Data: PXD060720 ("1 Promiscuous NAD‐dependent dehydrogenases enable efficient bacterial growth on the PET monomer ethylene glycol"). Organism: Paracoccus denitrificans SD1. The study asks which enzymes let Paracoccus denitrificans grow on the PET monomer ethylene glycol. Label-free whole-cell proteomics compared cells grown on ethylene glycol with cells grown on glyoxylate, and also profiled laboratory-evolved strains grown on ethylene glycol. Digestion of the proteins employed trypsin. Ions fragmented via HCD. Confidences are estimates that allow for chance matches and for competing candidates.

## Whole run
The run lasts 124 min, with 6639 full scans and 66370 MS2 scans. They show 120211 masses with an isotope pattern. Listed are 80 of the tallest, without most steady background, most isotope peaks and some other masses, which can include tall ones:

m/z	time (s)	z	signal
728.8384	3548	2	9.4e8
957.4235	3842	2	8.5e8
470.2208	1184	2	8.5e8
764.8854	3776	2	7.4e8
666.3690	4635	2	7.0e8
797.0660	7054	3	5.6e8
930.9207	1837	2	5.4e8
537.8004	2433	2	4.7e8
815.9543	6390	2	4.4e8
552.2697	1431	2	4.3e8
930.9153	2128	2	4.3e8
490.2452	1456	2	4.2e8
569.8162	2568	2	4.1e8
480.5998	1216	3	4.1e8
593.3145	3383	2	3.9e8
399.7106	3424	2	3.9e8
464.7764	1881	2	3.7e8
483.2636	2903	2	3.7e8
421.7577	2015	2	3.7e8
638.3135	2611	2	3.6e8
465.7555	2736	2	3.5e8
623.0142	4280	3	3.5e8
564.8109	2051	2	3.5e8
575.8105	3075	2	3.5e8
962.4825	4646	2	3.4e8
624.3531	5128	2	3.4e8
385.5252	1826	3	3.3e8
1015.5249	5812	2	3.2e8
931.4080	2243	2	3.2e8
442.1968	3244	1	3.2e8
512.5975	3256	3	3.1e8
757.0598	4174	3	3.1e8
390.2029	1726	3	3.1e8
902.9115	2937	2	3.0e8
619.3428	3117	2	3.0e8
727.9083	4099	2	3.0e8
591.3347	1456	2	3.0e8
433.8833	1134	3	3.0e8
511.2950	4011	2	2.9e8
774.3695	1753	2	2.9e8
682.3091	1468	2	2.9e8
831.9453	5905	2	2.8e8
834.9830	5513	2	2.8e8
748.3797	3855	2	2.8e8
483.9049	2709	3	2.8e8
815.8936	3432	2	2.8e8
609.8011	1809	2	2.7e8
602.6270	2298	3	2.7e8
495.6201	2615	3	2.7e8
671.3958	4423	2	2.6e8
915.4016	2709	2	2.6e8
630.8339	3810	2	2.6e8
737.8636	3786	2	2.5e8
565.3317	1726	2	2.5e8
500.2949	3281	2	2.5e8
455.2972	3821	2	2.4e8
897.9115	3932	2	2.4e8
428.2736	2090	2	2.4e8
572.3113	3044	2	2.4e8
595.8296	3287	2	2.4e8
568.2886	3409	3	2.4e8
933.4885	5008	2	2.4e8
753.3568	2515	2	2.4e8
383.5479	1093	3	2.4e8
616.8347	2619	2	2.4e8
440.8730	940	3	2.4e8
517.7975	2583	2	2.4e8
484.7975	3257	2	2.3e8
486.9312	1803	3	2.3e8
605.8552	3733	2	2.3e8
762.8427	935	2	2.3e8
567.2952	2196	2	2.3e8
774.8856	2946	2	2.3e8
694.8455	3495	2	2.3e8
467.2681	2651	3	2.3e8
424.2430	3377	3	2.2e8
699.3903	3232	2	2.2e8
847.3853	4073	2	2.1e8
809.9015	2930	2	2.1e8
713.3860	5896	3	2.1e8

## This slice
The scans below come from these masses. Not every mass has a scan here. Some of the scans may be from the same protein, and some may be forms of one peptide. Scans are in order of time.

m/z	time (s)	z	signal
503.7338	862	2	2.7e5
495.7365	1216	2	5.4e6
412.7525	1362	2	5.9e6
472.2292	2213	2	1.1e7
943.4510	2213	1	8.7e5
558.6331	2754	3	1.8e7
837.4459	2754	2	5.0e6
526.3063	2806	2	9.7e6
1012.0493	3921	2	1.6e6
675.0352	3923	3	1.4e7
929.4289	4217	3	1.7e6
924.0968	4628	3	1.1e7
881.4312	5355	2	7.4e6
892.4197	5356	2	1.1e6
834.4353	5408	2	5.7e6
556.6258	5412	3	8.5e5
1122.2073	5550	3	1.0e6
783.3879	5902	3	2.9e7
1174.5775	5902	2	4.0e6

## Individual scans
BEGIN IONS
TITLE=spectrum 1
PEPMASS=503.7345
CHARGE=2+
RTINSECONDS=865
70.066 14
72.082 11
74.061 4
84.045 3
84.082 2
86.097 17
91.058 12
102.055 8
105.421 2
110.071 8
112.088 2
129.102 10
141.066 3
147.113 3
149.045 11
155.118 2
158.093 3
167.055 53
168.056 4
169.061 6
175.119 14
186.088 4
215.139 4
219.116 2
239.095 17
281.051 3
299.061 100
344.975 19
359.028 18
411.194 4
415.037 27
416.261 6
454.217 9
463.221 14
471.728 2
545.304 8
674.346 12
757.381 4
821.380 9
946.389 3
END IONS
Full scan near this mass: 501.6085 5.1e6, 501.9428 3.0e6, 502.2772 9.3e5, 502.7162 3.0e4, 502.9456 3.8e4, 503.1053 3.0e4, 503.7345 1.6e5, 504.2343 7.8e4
Likeliest peptide: ANM[+15.9949]EEQLR [99%]
What each peak is:
immonium E-H2O	84.045
immonium L/I	86.097
immonium E	102.055
immonium R-NH3	112.088
a_2	158.093
b_2-NH3	169.061
y_1	175.119
b_2	186.088
y_6^2+	411.194
y_3	416.261
y_4	545.304
y_5	674.346
y_6-CH4SO	757.381
y_6	821.380

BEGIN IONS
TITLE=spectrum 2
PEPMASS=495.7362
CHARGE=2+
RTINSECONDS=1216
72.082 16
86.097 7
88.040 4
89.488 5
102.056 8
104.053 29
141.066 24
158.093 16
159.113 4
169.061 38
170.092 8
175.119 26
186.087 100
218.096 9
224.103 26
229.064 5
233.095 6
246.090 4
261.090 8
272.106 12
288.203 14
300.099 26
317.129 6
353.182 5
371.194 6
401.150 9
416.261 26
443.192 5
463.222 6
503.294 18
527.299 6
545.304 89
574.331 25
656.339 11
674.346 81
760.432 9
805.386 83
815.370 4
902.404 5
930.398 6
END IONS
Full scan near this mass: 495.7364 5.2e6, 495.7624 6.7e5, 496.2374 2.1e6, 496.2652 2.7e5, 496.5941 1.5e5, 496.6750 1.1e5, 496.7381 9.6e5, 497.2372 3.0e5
Compared with scan 1, this peptide measures about 16.00 Da lighter. The peaks in common include scan 1's b_2, y_1, y_3, y_4 and y_5. Moved by the same mass: that scan's y_6 to 805.386.
Likeliest peptide: ANMEEQLR [99%]
What each peak is:
immonium L/I	86.097
immonium E	102.056
immonium M	104.053
a_2	158.093
b_2-NH3	169.061
y_1	175.119
b_2	186.087
int. NM-CO	218.096
int. ME-CO	233.095
int. NM	246.090
int. ME	261.090
y_2	288.203
b_3-NH3	300.099
b_3	317.129
int. EQL-H2O	353.182
int. EQL	371.194
y_3	416.261
y_4-H2O	527.299
y_4	545.304
y_5-H2O	656.339
y_5	674.346
y_6	805.386
y_7-NH3	902.404

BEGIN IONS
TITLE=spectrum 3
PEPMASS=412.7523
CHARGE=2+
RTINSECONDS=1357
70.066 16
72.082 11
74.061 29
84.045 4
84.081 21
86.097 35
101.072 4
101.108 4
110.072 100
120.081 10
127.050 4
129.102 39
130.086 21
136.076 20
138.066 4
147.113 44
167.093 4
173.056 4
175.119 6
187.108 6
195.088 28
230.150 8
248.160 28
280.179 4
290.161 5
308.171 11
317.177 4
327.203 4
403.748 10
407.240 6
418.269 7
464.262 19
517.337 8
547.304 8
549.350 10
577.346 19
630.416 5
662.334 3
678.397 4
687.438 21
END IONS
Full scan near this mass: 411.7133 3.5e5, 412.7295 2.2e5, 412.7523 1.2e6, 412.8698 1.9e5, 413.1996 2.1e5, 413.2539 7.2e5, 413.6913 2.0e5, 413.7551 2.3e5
Likeliest peptide: HGIVGLTK [99%]
What each peak is:
immonium V	72.082
immonium T	74.061
immonium K-NH3	84.081
immonium L/I	86.097
immonium K	101.108
immonium H	110.072
y_1-H2O	129.102
y_1-NH3	130.086
y_1	147.113
a_2	167.093
b_2	195.088
y_2-H2O	230.150
y_2	248.160
a_3	280.179
b_3-H2O	290.161
b_3	308.171
int. GIVG	327.203
parent-H2O^2+	403.748
b_4	407.240
y_4	418.269
b_5	464.262
y_5	517.337
a_6	549.350
b_6	577.346
y_6	630.416
b_7	678.397
y_7	687.438

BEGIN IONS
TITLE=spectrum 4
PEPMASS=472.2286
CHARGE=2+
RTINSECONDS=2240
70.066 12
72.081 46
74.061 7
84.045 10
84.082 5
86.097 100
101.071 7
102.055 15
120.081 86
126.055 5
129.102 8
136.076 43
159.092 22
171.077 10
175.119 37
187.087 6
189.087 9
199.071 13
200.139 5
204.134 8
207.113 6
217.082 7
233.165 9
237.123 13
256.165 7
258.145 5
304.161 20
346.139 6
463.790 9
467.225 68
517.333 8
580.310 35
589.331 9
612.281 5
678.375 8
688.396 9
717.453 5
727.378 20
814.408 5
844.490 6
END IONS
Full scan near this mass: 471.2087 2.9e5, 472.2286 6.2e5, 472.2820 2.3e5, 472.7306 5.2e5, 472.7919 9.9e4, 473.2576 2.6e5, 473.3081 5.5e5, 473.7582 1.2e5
Likeliest peptide: ESFLYER [99%]
What each peak is:
immonium E-H2O	84.045
immonium L/I	86.097
a_1	102.055
immonium F	120.081
immonium Y	136.076
y_1	175.119
a_2	189.087
b_2-H2O	199.071
b_2	217.082
y_2	304.161
b_3-H2O	346.139
y_3	467.225
y_4	580.310
y_5	727.378
y_6	814.408

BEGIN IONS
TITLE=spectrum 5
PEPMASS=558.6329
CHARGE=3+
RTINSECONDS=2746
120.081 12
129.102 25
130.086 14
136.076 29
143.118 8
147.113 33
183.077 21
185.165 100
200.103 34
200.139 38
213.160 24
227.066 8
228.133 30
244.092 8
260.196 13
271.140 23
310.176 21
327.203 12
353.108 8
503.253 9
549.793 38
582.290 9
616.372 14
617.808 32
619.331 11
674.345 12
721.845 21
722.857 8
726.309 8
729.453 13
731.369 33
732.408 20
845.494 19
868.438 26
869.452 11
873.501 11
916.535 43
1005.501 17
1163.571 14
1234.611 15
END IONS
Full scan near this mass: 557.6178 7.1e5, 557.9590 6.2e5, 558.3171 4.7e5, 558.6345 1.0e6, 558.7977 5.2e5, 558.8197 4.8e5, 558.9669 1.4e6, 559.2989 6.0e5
Likeliest peptide: VINIASAHGLTASEYK [99%]
What each peak is:
y_1-H2O	129.102
y_1-NH3	130.086
immonium Y	136.076
y_1	147.113
a_2	185.165
int. IN-CO	200.139
b_2	213.160
int. IN	228.133
y_2	310.176
b_3	327.203
y_9^2+	503.253
y_11^2+	582.290
y_12^2+	617.808
y_13^2+	674.345
y_14-NH3^2+	722.857
y_14^2+	731.369
y_8	868.438
y_9	1005.501
y_11	1163.571
y_12	1234.611
Likely co-fragmented peptide: AQALIEETLK (2+, m/z 558.32): b_2 200.103, y_2 260.196, b_3 271.140, y_5 619.331, y_6 732.408, y_7 845.494, y_8 916.535

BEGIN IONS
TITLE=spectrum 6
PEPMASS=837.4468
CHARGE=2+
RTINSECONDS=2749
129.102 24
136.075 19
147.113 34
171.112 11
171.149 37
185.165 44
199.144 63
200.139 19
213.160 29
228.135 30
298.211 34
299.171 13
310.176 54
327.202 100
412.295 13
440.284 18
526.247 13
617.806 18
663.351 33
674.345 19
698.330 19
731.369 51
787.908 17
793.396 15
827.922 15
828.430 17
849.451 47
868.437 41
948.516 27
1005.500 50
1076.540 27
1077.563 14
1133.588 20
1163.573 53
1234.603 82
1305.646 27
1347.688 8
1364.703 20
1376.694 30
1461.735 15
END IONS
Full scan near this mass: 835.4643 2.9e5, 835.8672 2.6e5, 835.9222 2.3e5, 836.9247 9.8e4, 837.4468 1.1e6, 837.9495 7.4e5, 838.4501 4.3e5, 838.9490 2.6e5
Same neutral mass as scan 5, in a different charge state and at about the same time. The peaks in common include scan 5's y_2, y_8, y_9, y_11, y_12, y_12^2+, y_13^2+ and y_14^2+.
Likeliest peptide: VINIASAHGLTASEYK [99%]
What each peak is:
y_1-H2O	129.102
immonium Y	136.075
y_1	147.113
int. GL	171.112
a_2	185.165
int. IN-CO	200.139
b_2	213.160
int. IN	228.135
int. NIA	299.171
y_2	310.176
b_3	327.202
b_4	440.284
y_4	526.247
y_12^2+	617.806
y_13^2+	674.345
y_6	698.330
y_14^2+	731.369
y_15^2+	787.908
y_7-H2O	793.396
parent-H2O^2+	828.430
y_8	868.437
y_9	1005.500
y_10	1076.540
y_11	1163.573
y_12	1234.603
y_13	1347.688
b_14	1364.703
y_14	1461.735
Likely co-fragmented peptide: VVVAGDGQVSVGQTVMK (2+, m/z 837.45): b_2 199.144, b_3 298.211, y_6 663.351, y_8 849.451, y_9 948.516, y_13 1305.646

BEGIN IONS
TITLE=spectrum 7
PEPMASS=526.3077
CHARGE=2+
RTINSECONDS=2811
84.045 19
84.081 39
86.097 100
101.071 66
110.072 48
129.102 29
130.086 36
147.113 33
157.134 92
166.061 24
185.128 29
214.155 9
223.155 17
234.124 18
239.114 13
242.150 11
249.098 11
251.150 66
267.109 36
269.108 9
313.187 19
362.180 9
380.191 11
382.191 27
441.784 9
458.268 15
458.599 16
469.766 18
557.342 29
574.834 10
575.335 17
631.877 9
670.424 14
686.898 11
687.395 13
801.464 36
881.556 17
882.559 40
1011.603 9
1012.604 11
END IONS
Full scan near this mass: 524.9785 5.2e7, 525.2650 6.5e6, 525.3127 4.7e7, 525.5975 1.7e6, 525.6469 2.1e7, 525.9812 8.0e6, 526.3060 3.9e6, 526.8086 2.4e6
Likeliest peptide: LHMIPLTAR [99%]
What each peak is:
immonium L/I	86.097
immonium H	110.072
a_2	223.155
b_2	251.150
b_3	382.191
y_8^2+	469.766
y_5	557.342
y_6	670.424
b_6-H2O	687.395
y_7	801.464

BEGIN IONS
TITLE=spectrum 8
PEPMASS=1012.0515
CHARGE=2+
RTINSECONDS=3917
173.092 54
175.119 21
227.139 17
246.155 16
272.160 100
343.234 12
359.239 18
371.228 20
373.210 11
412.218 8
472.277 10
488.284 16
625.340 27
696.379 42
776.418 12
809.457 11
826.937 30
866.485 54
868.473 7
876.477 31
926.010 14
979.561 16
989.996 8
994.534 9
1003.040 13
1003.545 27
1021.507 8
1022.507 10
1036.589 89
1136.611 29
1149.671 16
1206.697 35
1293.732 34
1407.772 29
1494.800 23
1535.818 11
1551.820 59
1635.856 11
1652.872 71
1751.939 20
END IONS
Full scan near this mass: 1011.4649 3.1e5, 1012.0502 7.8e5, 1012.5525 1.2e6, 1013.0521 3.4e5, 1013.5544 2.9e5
Likeliest peptide: TAVVTGSNSGIGLGIAHELAR [99%]
What each peak is:
b_2	173.092
y_1	175.119
y_2	246.155
b_3	272.160
a_4	343.234
y_3	359.239
b_4	371.228
b_5	472.277
y_4	488.284
y_5	625.340
y_6	696.379
y_16^2+	776.418
y_7	809.457
y_17^2+	826.937
y_8	866.485
y_18^2+	876.477
y_19^2+	926.010
y_9	979.561
parent-H2O^2+	1003.040
parent-NH3^2+	1003.545
y_10	1036.589
y_11	1149.671
y_12	1206.697
y_13	1293.732
y_14	1407.772
y_15	1494.800
b_17	1535.818
y_16	1551.820
y_17-NH3	1635.856
y_17	1652.872
y_18	1751.939

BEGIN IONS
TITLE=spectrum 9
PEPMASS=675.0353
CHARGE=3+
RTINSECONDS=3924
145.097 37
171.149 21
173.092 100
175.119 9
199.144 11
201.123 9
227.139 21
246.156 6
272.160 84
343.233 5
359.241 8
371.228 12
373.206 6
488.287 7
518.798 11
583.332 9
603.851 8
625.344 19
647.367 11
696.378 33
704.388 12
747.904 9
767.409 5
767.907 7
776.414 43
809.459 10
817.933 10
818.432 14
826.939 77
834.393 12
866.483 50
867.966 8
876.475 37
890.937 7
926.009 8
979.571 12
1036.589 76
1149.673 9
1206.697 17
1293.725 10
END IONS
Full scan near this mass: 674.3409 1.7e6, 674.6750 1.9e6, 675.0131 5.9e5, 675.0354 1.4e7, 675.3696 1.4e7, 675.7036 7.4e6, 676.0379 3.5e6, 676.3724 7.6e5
Same neutral mass as scan 8, at another charge and at about the same time. Recurring here: that scan's y_10, y_11, y_12, y_13, y_16^2+, y_17^2+, y_18^2+ and y_19^2+.
Likeliest peptide: TAVVTGSNSGIGLGIAHELAR [99%]
What each peak is:
a_2	145.097
int. VV-CO	171.149
b_2	173.092
y_1	175.119
int. VV	199.144
int. VT	201.123
y_2	246.156
b_3	272.160
a_4	343.233
y_3	359.241
b_4	371.228
y_4	488.287
y_10^2+	518.798
y_12^2+	603.851
y_5	625.344
y_13^2+	647.367
y_6	696.378
y_14^2+	704.388
y_15^2+	747.904
y_16-H2O^2+	767.409
y_16-NH3^2+	767.907
y_16^2+	776.414
y_7	809.459
y_17-H2O^2+	817.933
y_17-NH3^2+	818.432
y_17^2+	826.939
y_8	866.483
y_18-NH3^2+	867.966
y_18^2+	876.475
y_19^2+	926.009
y_9	979.571
y_10	1036.589
y_11	1149.673
y_12	1206.697
y_13	1293.725

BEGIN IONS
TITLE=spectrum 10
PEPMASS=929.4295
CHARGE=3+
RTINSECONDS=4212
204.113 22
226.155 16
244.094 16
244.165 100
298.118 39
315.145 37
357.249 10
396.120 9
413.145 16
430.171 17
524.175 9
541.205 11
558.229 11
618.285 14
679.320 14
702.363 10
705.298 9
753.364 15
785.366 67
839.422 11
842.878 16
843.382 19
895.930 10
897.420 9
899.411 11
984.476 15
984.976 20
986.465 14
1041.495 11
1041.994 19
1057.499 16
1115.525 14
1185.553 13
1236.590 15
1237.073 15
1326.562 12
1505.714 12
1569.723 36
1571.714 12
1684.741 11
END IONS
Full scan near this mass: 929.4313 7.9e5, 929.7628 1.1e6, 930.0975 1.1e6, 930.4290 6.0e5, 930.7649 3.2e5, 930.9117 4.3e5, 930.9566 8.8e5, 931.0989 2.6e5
Likeliest peptide: WQDQFNLGLDPDTAQAM[+15.9949]HDETLPK [99%]
What each peak is:
y_2-H2O	226.155
int. QD	244.094
y_2	244.165
b_2-NH3	298.118
b_2	315.145
y_3	357.249
b_3-NH3	413.145
b_3	430.171
b_4-NH3	541.205
b_4	558.229
y_12^2+	679.320
y_6	702.363
b_5	705.298
y_14-CH4SO^2+	753.364
y_14^2+	785.366
y_7	839.422
y_15^2+	842.878
y_15^2+ isotope	843.382
y_16^2+	899.411
y_18^2+	984.476
y_18^2+ isotope	984.976
y_8	986.465
y_19^2+	1041.495
y_19^2+ isotope	1041.994
y_9	1057.499
y_10	1185.553
y_14-CH4SO	1505.714
y_14	1569.723
y_15	1684.741

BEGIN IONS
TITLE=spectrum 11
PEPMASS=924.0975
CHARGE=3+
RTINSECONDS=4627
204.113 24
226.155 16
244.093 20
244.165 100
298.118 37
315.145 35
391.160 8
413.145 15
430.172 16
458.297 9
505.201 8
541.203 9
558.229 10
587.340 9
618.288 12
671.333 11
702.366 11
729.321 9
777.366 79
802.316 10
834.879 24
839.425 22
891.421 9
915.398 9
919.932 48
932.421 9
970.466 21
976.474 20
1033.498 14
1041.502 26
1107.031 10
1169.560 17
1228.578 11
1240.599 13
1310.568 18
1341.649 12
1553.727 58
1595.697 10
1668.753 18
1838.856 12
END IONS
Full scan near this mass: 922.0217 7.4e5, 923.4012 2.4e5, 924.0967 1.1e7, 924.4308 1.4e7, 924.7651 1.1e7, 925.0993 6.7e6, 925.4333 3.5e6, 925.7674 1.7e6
Relative to scan 10, the neutral mass is about 16.00 Da lighter. Shared peaks include scan 10's b_2, b_3, b_4, y_2, y_6 and y_7. Shifted by that mass, divided by the ion's charge: scan 10's y_8 to 970.466, y_9 to 1041.502, y_10 to 1169.560, y_12^2+ to 671.333, y_14 to 1553.727.
Likeliest peptide: WQDQFNLGLDPDTAQAMHDETLPK [99%]
What each peak is:
y_2-H2O	226.155
int. QD	244.093
y_2	244.165
b_2-NH3	298.118
b_2	315.145
int. DQF	391.160
b_3-NH3	413.145
b_3	430.172
y_4	458.297
int. DQFN	505.201
b_4-NH3	541.203
b_4	558.229
y_5	587.340
y_12^2+	671.333
y_6	702.366
y_14^2+	777.366
b_6-NH3	802.316
y_15^2+	834.879
y_7	839.425
y_16^2+	891.421
b_7-NH3	915.398
y_17^2+	919.932
b_7	932.421
y_8	970.466
y_18^2+	976.474
y_19^2+	1033.498
y_9	1041.502
y_20^2+	1107.031
y_10	1169.560
y_22^2+	1228.578
y_11	1240.599
y_12	1341.649
y_14	1553.727
y_15	1668.753
y_17	1838.856

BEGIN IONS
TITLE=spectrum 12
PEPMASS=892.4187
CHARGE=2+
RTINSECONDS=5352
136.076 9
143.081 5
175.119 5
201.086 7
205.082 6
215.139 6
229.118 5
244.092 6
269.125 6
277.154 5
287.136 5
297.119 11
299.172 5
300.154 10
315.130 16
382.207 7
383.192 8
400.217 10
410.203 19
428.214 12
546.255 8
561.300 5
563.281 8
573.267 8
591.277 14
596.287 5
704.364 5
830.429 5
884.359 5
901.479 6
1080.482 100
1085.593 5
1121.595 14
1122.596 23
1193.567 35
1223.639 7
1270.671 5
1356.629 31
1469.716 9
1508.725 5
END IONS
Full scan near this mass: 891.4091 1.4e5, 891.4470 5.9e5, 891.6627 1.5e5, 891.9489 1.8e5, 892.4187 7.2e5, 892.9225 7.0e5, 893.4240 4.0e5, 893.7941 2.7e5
Likeliest peptide: EGGALYLPVAESVAEAAD, carrying a sodium ion in place of a proton (+21.982 Da) at an undetermined site [40%]; else something else [60%]
What each peak is:
immonium Y	136.076
int. AA	143.081
int. AE	201.086
y_2	205.082
b_3	244.092
int. LY	277.154
a_4	287.136
b_4-H2O	297.119
int. GGAL	299.172
int. VAE	300.154
b_4	315.130
a_5	400.217
b_5-H2O	410.203
b_5	428.214
a_6	563.281
b_6-H2O	573.267
b_6	591.277
b_7	704.364
y_9	884.359
y_11	1080.482
y_12	1193.567
y_13	1356.629
y_14	1469.716
b_15	1508.725

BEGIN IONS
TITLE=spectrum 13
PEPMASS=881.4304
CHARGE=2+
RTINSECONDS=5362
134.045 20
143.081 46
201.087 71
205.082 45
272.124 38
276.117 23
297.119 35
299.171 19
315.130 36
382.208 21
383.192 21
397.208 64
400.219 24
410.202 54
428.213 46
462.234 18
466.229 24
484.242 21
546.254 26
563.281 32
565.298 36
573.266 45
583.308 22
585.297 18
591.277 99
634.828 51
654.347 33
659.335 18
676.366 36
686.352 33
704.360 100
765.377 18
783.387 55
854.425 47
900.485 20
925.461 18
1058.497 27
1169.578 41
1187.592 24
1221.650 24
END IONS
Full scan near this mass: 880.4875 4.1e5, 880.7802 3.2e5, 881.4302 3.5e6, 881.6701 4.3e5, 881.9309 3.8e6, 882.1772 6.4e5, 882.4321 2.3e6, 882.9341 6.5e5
Likeliest peptide: EGGALYLPVAESVAEAAD [99%]
What each peak is:
y_1	134.045
int. AA	143.081
int. AE	201.087
y_2	205.082
int. AEA	272.124
y_3	276.117
b_4-H2O	297.119
int. GGAL	299.171
b_4	315.130
int. PVAE	397.208
a_5	400.219
b_5-H2O	410.202
b_5	428.213
int. PVAES	484.242
a_6	563.281
b_6-H2O	573.266
int. PVAESV	583.308
b_6	591.277
a_7	676.366
b_7-H2O	686.352
b_7	704.360
b_9	900.485
y_11	1058.497
b_12-H2O	1169.578
b_12	1187.592

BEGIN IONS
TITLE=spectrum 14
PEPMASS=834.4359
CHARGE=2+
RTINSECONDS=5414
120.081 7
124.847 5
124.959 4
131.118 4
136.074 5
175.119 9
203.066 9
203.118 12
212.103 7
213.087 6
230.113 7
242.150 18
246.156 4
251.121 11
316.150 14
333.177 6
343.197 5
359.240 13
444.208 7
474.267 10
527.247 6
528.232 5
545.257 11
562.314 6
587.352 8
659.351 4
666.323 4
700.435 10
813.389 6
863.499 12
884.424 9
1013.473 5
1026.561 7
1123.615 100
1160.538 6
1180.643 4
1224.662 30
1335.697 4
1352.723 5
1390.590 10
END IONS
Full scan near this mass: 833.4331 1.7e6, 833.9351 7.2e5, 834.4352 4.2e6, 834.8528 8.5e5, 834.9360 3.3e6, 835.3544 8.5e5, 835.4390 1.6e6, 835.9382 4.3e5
Likeliest peptide: SDLQTPYYLIDLAR [99%]
What each peak is:
immonium Y	136.074
y_1	175.119
b_2	203.066
int. QT-H2O	212.103
int. QT	230.113
int. LQ	242.150
y_2	246.156
b_3	316.150
int. LQT	343.197
y_3	359.240
b_4	444.208
y_4	474.267
b_5-H2O	527.247
b_5-NH3	528.232
b_5	545.257
y_9^2+	562.314
y_5	587.352
y_6	700.435
y_7	863.499
y_8	1026.561
y_9	1123.615
y_10	1224.662
y_11-NH3	1335.697
y_11	1352.723

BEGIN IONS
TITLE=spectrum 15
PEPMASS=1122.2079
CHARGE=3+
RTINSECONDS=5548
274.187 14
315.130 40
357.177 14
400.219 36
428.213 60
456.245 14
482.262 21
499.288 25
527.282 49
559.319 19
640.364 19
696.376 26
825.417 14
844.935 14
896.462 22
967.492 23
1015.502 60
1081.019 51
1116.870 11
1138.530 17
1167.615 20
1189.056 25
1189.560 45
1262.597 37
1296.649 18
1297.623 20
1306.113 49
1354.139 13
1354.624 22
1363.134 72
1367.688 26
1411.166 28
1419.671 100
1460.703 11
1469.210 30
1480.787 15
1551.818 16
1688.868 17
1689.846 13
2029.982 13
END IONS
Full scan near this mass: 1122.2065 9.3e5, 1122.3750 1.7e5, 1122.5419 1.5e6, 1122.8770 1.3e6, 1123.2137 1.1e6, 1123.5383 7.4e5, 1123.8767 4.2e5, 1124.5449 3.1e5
Likeliest peptide: AGADLVLNSFTDMPEDHALAESLAAEHGVEVR [99%]
What each peak is:
y_2	274.187
b_4	315.130
int. GADL	357.177
a_5	400.219
b_5	428.213
a_6	499.288
b_6	527.282
y_5	559.319
b_7	640.364
y_6	696.376
y_7	825.417
y_16^2+	844.935
y_8	896.462
y_9	967.492
y_19^2+	1015.502
y_20^2+	1081.019
y_21^2+	1138.530
y_11	1167.615
y_22^2+	1189.056
y_22^2+ isotope	1189.560
y_23^2+	1262.597
y_12	1296.649
y_24^2+	1306.113
y_25-H2O^2+	1354.139
y_25-NH3^2+	1354.624
y_25^2+	1363.134
y_13	1367.688
y_26-NH3^2+	1411.166
y_26^2+	1419.671
y_27-NH3^2+	1460.703
y_27^2+	1469.210
y_14	1480.787
y_15	1551.818
y_16	1688.868
y_19	2029.982

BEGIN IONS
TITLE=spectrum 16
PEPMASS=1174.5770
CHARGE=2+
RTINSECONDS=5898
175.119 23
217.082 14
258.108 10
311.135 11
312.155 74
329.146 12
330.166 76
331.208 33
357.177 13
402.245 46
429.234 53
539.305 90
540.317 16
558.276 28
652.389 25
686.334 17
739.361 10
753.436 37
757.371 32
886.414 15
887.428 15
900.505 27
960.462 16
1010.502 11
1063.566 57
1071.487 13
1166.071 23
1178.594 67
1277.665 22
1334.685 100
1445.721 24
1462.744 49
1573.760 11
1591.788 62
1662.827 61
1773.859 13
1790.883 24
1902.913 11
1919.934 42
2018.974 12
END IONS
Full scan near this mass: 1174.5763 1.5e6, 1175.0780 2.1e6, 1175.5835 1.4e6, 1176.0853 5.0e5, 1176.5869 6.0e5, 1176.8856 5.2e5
Likeliest peptide: DTLVEQAEQGVDYFTIHAGVR [99%]
What each peak is:
y_1	175.119
b_2	217.082
int. EQ	258.108
int. EQA-H2O	311.135
b_3-H2O	312.155
int. EQA	329.146
b_3	330.166
y_3	331.208
int. VEQ	357.177
y_4	402.245
b_4	429.234
y_5	539.305
b_5	558.276
y_6	652.389
b_6	686.334
b_7-H2O	739.361
y_7	753.436
b_7	757.371
b_8	886.414
y_16-NH3^2+	887.428
y_8	900.505
y_17^2+	960.462
y_9	1063.566
b_10	1071.487
parent-NH3^2+	1166.071
y_10	1178.594
y_11	1277.665
y_12	1334.685
y_13-NH3	1445.721
y_13	1462.744
y_14	1591.788
y_15	1662.827
y_16-NH3	1773.859
y_16	1790.883
y_17-NH3	1902.913
y_17	1919.934
y_18	2018.974

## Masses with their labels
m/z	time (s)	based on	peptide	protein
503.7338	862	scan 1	ANM[+15.9949]EEQLR	thiC
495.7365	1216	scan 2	ANMEEQLR	thiC
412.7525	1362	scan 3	HGIVGLTK	3-hydroxybutyrate dehydrogenase (A1B0J9)
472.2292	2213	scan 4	ESFLYER	thiC
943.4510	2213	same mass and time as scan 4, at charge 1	ESFLYER	thiC
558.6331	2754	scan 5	VINIASAHGLTASEYK	3-hydroxybutyrate dehydrogenase (A1B0J9)
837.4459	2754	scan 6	VINIASAHGLTASEYK	3-hydroxybutyrate dehydrogenase (A1B0J9)
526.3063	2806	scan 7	LHMIPLTAR	thiC
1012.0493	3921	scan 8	TAVVTGSNSGIGLGIAHELAR	3-hydroxybutyrate dehydrogenase (A1B0J9)
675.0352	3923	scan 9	TAVVTGSNSGIGLGIAHELAR	3-hydroxybutyrate dehydrogenase (A1B0J9)
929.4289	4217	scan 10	WQDQFNLGLDPDTAQAM[+15.9949]HDETLPK	thiC
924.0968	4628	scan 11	WQDQFNLGLDPDTAQAMHDETLPK	thiC
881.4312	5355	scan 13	EGGALYLPVAESVAEAAD	thiC
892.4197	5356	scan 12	EGGALYLPVAESVAEAAD and a sodium ion in place of a proton (+21.982 Da), position not fixed by the fragments (only a guess)	thiC, if the peptide is right
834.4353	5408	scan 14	SDLQTPYYLIDLAR	Carboxynorspermidine/carboxyspermidine decarboxylase (A1B696)
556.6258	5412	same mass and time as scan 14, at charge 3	SDLQTPYYLIDLAR	Carboxynorspermidine/carboxyspermidine decarboxylase (A1B696)
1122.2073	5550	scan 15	AGADLVLNSFTDMPEDHALAESLAAEHGVEVR	3-hydroxybutyrate dehydrogenase (A1B0J9)
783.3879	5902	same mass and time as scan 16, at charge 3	DTLVEQAEQGVDYFTIHAGVR	thiC
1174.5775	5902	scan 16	DTLVEQAEQGVDYFTIHAGVR	thiC

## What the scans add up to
- Scans 1, 2, 4, 7, 10, 11, 13 and 16: 6 peptides of Phosphomethylpyrimidine synthase (thiC, A1B684). These scans cover residues 283-312, 335-341, 411-418, 515-538 and 582-599 of its 599 residues. Scan 12 may belong here too.
- Scans 3, 5, 6, 8, 9 and 15: 4 peptides of 3-hydroxybutyrate dehydrogenase (Pden_0932, A1B0J9). These scans cover residues 10-62, 137-152 and 160-167 of its 260 residues.